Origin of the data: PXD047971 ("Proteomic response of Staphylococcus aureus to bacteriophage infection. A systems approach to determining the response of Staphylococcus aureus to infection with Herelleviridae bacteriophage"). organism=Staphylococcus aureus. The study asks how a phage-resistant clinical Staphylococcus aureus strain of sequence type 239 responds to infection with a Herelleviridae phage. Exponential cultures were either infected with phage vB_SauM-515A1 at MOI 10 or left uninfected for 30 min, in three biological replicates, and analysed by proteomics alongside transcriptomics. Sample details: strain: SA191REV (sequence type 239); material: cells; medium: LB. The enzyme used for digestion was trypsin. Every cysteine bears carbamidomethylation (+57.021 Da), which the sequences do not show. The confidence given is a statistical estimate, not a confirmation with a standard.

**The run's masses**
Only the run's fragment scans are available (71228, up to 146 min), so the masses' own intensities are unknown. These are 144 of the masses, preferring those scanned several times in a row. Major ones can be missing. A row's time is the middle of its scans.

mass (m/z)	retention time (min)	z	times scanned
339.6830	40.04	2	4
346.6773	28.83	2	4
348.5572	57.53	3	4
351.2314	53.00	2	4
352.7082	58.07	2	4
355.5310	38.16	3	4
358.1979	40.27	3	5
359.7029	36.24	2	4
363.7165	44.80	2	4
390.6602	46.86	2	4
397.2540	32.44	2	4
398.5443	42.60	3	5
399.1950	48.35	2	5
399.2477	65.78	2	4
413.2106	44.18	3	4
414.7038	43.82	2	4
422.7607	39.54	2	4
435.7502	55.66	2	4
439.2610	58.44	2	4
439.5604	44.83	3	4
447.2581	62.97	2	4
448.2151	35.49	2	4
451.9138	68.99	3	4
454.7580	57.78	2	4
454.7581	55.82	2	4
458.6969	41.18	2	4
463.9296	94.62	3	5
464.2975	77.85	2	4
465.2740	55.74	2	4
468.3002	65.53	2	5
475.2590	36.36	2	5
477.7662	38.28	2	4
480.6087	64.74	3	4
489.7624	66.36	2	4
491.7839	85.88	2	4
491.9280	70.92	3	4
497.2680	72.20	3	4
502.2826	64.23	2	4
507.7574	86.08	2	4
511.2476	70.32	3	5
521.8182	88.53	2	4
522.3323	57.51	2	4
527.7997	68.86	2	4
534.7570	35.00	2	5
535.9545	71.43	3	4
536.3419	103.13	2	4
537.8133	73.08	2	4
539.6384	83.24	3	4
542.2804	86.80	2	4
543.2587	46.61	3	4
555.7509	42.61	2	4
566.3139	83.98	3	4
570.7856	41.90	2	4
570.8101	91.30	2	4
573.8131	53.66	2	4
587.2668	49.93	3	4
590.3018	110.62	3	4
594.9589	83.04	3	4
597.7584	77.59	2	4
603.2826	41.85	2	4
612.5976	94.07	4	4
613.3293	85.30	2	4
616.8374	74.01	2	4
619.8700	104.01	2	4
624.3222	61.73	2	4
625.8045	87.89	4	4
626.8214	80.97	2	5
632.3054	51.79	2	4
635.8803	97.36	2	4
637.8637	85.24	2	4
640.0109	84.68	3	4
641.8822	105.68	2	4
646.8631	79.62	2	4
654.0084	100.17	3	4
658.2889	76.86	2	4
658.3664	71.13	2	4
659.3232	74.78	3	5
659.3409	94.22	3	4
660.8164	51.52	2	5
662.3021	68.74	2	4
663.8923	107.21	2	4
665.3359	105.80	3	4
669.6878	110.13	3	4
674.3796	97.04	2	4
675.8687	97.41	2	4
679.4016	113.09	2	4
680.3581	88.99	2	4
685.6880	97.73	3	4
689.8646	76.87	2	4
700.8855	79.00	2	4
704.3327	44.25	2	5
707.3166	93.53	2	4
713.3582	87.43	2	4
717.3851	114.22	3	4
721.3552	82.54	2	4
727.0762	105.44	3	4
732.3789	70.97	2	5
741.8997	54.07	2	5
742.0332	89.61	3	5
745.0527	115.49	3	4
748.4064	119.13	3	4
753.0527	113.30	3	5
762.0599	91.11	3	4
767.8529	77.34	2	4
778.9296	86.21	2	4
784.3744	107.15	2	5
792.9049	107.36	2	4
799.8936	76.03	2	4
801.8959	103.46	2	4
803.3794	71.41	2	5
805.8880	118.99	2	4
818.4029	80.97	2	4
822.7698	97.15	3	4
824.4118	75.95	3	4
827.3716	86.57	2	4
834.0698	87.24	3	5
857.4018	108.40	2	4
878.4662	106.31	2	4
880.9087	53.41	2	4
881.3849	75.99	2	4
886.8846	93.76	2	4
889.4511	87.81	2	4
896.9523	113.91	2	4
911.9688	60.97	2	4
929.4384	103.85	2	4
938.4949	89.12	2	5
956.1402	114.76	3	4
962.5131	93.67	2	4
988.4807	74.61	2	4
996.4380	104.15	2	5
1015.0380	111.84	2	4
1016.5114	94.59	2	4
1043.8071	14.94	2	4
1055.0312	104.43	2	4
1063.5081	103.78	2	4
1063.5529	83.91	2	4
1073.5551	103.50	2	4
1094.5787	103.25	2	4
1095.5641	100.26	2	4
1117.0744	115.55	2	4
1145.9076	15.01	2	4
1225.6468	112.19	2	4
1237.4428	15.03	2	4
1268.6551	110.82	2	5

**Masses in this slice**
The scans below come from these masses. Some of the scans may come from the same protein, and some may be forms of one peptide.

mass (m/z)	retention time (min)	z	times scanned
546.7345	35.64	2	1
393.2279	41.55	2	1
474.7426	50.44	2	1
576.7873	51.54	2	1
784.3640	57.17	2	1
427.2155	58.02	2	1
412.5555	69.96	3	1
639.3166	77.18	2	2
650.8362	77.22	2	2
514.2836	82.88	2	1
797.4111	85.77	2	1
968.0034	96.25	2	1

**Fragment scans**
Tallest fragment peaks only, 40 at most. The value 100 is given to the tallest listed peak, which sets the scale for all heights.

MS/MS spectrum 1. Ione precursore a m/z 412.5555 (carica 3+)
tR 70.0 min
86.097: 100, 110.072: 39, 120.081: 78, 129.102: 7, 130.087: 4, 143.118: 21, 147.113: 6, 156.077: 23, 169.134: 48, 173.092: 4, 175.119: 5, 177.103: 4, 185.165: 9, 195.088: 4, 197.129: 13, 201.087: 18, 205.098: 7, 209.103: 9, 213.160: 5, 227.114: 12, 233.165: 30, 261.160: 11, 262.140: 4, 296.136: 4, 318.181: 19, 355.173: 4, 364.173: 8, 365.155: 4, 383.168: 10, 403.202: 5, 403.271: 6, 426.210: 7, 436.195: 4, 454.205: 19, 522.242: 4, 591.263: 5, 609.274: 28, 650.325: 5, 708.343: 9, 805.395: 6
Putative peptide: LFGIPVSGTHAH
Assignment confidence: 0.99
Other candidates: n/a
Protein: NH(3)-dependent NAD(+) synthetase (nadE, A0A380EL27)
Peak assignments: 86.097 (immonium L/I), 110.072 (immonium H), 120.081 (immonium F), 156.077 (y(1)), 169.134 (internal PV-CO), 177.103 (internal FG-CO), 197.129 (internal PV), 205.098 (internal FG), 209.103 (y(2)-H2O), 227.114 (y(2)), 233.165 (a(2)), 261.160 (b(2)), 296.136 (y(6)-H2O++), 318.181 (b(3)), 364.173 (y(3)), 383.168 (internal SGTH), 403.202 (y(8)++), 522.242 (y(5)), 591.263 (y(6)-H2O), 609.274 (y(6)), 708.343 (y(7)), 805.395 (y(8))

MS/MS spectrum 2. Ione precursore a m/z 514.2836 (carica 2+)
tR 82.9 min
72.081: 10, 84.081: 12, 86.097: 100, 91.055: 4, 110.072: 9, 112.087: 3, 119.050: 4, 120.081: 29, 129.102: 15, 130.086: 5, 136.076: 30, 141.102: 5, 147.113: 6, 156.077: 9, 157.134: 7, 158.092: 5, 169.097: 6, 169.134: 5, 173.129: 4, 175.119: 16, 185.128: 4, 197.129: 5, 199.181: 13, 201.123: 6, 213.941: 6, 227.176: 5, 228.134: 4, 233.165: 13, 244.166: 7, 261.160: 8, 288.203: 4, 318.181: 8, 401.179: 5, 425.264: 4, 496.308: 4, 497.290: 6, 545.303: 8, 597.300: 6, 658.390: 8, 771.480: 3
Against scan 1, the neutral mass is about 208.09 Da lighter. Shared peaks include that scan's b(2), b(3) and y(1). Moved by the same mass: that scan's y(6) to 401.179 (y(4) here), y(8) to 597.300 (y(6) here).
Putative peptide: LFGIPVSGTH
Assignment confidence: 0.60
Other candidates: n/a
Protein: NH(3)-dependent NAD(+) synthetase (nadE, A0A380EL27), if the peptide is right
Peak assignments: 72.081 (immonium V), 86.097 (immonium L/I), 110.072 (immonium H), 120.081 (immonium F), 156.077 (y(1)), 169.134 (internal PV-CO), 197.129 (internal PV), 233.165 (a(2)), 261.160 (b(2)), 318.181 (b(3)), 401.179 (y(4)), 597.300 (y(6))

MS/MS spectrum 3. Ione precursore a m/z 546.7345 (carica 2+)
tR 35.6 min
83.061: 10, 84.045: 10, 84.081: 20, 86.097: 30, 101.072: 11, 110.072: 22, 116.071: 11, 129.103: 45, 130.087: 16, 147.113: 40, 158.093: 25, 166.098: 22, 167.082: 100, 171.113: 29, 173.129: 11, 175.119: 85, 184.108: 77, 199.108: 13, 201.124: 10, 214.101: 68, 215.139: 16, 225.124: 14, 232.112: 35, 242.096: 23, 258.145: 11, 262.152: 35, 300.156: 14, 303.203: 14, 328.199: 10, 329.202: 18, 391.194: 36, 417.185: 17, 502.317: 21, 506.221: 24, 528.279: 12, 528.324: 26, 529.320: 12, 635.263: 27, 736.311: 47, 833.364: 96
Putative peptide: QMPTEDESR
Assignment confidence: 0.99
Other candidates: n/a
Protein: NH(3)-dependent NAD(+) synthetase (nadE, A0A380EL27)
Peak assignments: 84.045 (immonium E-H2O), 101.072 (a(1)), 158.093 (y(1)-NH3), 175.119 (y(1)), 232.112 (a(2)), 242.096 (b(2)-H2O), 262.152 (y(2)), 391.194 (y(3)), 417.185 (y(7)++), 506.221 (y(4)), 635.263 (y(5)), 736.311 (y(6)), 833.364 (y(7))

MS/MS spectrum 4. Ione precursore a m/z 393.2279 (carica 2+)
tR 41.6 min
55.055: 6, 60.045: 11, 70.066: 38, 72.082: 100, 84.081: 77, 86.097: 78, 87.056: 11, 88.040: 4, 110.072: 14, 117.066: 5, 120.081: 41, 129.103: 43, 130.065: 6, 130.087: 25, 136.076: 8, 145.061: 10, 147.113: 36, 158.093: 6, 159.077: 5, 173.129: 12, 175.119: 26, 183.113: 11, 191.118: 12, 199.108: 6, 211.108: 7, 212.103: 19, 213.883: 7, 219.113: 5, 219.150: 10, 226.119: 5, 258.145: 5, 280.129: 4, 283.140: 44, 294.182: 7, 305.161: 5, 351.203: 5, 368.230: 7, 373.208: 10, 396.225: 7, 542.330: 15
Putative peptide: SGVPNAIK
Assignment confidence: 0.40
Other candidates: n/a
Protein: NH(3)-dependent NAD(+) synthetase (nadE, A0A380EL27), if the peptide is right
Peak assignments: 60.045 (a(1)), 70.066 (immonium P), 72.082 (immonium V), 84.081 (immonium K-NH3), 86.097 (immonium L/I), 87.056 (immonium N), 117.066 (a(2)), 129.103 (y(1)-H2O), 130.087 (y(1)-NH3), 145.061 (b(2)), 147.113 (y(1)), 212.103 (internal PN), 226.119 (b(3)-H2O), 283.140 (internal PNA), 396.225 (internal PNAI), 542.330 (y(5))

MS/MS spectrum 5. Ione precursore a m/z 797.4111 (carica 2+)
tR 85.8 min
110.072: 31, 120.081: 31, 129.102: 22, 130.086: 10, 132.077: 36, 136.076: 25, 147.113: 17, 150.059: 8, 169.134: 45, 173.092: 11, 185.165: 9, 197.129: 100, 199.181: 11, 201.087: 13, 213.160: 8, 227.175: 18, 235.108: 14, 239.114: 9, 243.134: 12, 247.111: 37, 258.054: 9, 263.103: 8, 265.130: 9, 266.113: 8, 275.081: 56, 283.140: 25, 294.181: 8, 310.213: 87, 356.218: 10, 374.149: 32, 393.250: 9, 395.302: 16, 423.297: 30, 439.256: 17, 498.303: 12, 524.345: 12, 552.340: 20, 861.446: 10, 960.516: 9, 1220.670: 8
Putative peptide: NCVFLVDTFHTLK
Assignment confidence: 0.99
Other candidates: n/a
Protein: NH(3)-dependent NAD(+) synthetase (nadE, A0A380EL27)
Peak assignments: 110.072 (immonium H), 120.081 (immonium F), 129.102 (y(1)-H2O), 130.086 (y(1)-NH3), 147.113 (y(1)), 258.054 (b(2)-NH3), 275.081 (b(2)), 374.149 (b(3)), 498.303 (y(4)), 861.446 (y(7)), 960.516 (y(8)), 1220.670 (y(10))

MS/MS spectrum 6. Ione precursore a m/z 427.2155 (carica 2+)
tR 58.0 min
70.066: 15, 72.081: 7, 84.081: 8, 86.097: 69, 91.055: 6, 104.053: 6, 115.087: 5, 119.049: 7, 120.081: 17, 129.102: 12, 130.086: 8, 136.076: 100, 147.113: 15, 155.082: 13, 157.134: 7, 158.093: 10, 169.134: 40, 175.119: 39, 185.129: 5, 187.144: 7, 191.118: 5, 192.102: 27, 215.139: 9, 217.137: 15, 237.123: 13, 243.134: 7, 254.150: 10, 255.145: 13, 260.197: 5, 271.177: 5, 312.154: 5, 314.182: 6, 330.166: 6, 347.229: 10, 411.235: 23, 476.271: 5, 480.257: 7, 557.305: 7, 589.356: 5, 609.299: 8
Putative peptide: LMEFGTR
Assignment confidence: 0.95
Other candidates: n/a
Protein: NH(3)-dependent NAD(+) synthetase (nadE, A0A380EL27)
Peak assignments: 86.097 (immonium L/I), 104.053 (immonium M), 120.081 (immonium F), 158.093 (y(1)-NH3), 175.119 (y(1)), 217.137 (a(2)), 480.257 (y(4)), 609.299 (y(5))

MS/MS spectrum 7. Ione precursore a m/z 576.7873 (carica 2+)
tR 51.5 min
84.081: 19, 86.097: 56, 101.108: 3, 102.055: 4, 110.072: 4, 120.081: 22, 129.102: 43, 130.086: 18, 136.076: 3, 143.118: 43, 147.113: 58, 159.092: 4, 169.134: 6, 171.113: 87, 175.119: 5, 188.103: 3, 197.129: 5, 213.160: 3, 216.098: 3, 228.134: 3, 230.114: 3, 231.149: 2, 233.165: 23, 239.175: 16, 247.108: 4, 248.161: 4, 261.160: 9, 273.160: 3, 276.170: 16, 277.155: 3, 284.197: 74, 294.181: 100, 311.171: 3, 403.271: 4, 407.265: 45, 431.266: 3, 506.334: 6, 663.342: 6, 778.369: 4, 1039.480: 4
Putative peptide: IGGFDSTSNVR
Assignment confidence: 0.99
Other candidates: n/a
Protein: NH(3)-dependent NAD(+) synthetase (nadE, A0A380EL27)
Peak assignments: 86.097 (immonium L/I), 120.081 (immonium F), 143.118 (a(2)), 171.113 (b(2)), 175.119 (y(1)), 228.134 (b(3)), 663.342 (y(6)), 778.369 (y(7)), 1039.480 (y(10))

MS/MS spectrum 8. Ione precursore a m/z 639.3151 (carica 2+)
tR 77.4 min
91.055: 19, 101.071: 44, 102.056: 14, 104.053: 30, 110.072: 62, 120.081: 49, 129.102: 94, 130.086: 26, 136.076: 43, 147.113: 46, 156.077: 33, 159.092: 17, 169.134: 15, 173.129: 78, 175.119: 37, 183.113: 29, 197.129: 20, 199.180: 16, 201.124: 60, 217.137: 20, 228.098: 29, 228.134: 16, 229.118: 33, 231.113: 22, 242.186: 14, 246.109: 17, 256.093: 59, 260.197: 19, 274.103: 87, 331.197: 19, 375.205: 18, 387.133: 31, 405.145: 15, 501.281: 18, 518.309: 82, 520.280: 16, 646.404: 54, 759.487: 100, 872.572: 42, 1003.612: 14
Putative peptide: IDSAEEIMELK
Assignment confidence: 0.90
Other candidates: n/a
Protein: NH(3)-dependent NAD(+) synthetase (nadE, A0A380EL27)
Peak assignments: 102.056 (immonium E), 104.053 (immonium M), 129.102 (y(1)-H2O), 130.086 (y(1)-NH3), 147.113 (y(1)), 201.124 (a(2)), 229.118 (b(2)), 242.186 (y(2)-H2O), 260.197 (y(2)), 520.280 (y(4))
Looks chimeric with: DGTMILKPVFR [z=2] - 175.119 (y(1)), 274.103 (b(3)), 405.145 (b(4)), 518.309 (y(4)), 646.404 (y(5)), 759.487 (y(6)), 872.572 (y(7)), 1003.612 (y(8))

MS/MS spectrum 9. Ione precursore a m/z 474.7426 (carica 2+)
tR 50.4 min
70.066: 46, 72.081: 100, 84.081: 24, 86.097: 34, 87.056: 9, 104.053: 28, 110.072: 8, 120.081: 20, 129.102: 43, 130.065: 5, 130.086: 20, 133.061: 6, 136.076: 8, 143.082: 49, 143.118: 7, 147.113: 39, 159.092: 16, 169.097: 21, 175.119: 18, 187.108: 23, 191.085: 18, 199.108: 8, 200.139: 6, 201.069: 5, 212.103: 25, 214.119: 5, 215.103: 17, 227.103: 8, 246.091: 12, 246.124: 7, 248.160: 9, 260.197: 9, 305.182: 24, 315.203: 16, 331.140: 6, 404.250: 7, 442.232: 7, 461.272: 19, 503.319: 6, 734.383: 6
Putative peptide: VDSWGVGTK
Assignment confidence: 0.99
Other candidates: n/a
Protein: NH(3)-dependent NAD(+) synthetase (nadE, A0A380EL27)
Peak assignments: 72.081 (immonium V), 84.081 (immonium K-NH3), 129.102 (y(1)-H2O), 130.086 (y(1)-NH3), 147.113 (y(1)), 159.092 (immonium W), 187.108 (a(2)), 214.119 (internal GVG), 215.103 (b(2)), 248.160 (y(2)), 305.182 (y(3)), 331.140 (internal SWG), 404.250 (y(4)), 461.272 (y(5)), 734.383 (y(7))

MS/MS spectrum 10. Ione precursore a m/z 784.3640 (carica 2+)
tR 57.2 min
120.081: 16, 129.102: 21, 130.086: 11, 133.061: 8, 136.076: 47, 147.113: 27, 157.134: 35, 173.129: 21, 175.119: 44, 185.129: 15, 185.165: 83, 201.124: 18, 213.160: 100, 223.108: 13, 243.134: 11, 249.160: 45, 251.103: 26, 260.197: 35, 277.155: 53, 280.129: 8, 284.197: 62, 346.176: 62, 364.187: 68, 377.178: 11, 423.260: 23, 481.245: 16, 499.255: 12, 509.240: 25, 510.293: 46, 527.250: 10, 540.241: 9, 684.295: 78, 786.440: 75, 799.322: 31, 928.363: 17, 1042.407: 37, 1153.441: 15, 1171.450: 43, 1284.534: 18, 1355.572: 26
Putative peptide: LVAIENEDGSYSDR
Assignment confidence: 0.99
Other candidates: n/a
Protein: NH(3)-dependent NAD(+) synthetase (nadE, A0A380EL27)
Peak assignments: 136.076 (immonium Y), 157.134 (internal AI-CO), 175.119 (y(1)), 185.129 (internal AI), 185.165 (a(2)), 213.160 (b(2)), 223.108 (internal SY-CO), 243.134 (internal IE), 251.103 (internal SY), 284.197 (b(3)), 377.178 (y(3)), 540.241 (y(4)), 684.295 (y(6)), 799.322 (y(7)), 928.363 (y(8)), 1042.407 (y(9)), 1153.441 (y(10)-H2O), 1171.450 (y(10)), 1284.534 (y(11)), 1355.572 (y(12))

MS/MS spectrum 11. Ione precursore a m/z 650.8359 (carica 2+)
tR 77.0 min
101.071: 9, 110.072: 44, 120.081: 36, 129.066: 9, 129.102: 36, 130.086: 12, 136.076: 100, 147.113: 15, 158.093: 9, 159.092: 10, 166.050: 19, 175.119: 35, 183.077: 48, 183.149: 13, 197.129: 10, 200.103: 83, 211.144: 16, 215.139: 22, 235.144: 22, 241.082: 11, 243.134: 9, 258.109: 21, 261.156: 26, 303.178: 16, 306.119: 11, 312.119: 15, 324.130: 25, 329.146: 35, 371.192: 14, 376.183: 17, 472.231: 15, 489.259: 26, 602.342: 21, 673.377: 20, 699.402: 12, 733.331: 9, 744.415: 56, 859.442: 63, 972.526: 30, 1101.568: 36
Putative peptide: AQEIDAALWGAR
Assignment confidence: 0.99
Other candidates: n/a
Protein: NH(3)-dependent NAD(+) synthetase (nadE, A0A380EL27)
Peak assignments: 101.071 (immonium Q), 129.066 (internal GA), 158.093 (y(1)-NH3), 159.092 (immonium W), 175.119 (y(1)), 183.077 (b(2)-NH3), 200.103 (b(2)), 215.139 (internal EI-CO), 243.134 (internal EI), 258.109 (internal QE), 303.178 (y(3)), 312.119 (b(3)-NH3), 329.146 (b(3)), 371.192 (internal QEI), 472.231 (y(4)-NH3), 489.259 (y(4)), 602.342 (y(5)), 673.377 (y(6)), 744.415 (y(7)), 859.442 (y(8)), 972.526 (y(9)), 1101.568 (y(10))

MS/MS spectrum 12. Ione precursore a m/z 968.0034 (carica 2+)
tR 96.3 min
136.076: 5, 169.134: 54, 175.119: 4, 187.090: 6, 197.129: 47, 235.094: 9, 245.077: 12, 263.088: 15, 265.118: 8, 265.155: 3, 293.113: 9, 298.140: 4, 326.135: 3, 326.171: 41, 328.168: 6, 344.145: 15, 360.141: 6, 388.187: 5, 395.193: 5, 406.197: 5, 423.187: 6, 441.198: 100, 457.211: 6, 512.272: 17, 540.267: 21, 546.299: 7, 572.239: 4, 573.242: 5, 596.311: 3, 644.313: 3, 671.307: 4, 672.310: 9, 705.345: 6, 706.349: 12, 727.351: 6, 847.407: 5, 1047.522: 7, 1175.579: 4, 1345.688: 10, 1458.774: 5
Putative peptide: EYLALGLQSIWDENKR
Assignment confidence: 0.90
Other candidates: n/a
Protein: NH(3)-dependent NAD(+) synthetase (nadE, A0A380EL27)
Peak assignments: 136.076 (immonium Y), 175.119 (y(1)), 265.118 (a(2)), 293.113 (b(2)), 388.187 (b(3)-H2O), 406.197 (b(3)), 546.299 (y(4)), 847.407 (y(6)), 1047.522 (y(8)), 1175.579 (y(9)), 1345.688 (y(11)), 1458.774 (y(12))

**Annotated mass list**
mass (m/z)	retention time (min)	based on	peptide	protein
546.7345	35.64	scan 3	QMPTEDESR	nadE
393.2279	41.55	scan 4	SGVPNAIK (only a guess)	nadE, if the peptide is right
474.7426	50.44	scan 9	VDSWGVGTK	nadE
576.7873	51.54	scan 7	IGGFDSTSNVR	nadE
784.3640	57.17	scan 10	LVAIENEDGSYSDR	nadE
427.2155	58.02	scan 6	LMEFGTR	nadE
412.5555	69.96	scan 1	LFGIPVSGTHAH	nadE
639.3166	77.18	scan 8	IDSAEEIMELK	nadE
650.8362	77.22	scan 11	AQEIDAALWGAR	nadE
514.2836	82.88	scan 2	LFGIPVSGTH (uncertain)	nadE, if the peptide is right
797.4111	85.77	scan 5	NCVFLVDTFHTLK	nadE
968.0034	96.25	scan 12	EYLALGLQSIWDENKR	nadE

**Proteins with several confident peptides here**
- Scans 1, 3, 5, 6, 7, 8, 9, 10, 11 and 12: 10 peptides of NH(3)-dependent NAD(+) synthetase (nadE, A0A380EL27). These scans cover residues 56-62, 64-75, 79-89, 93-104, 126-138, 209-217, 233-246, 328-352 and 406-416 of its 661 residues. Scans 2 and 4 may belong here too.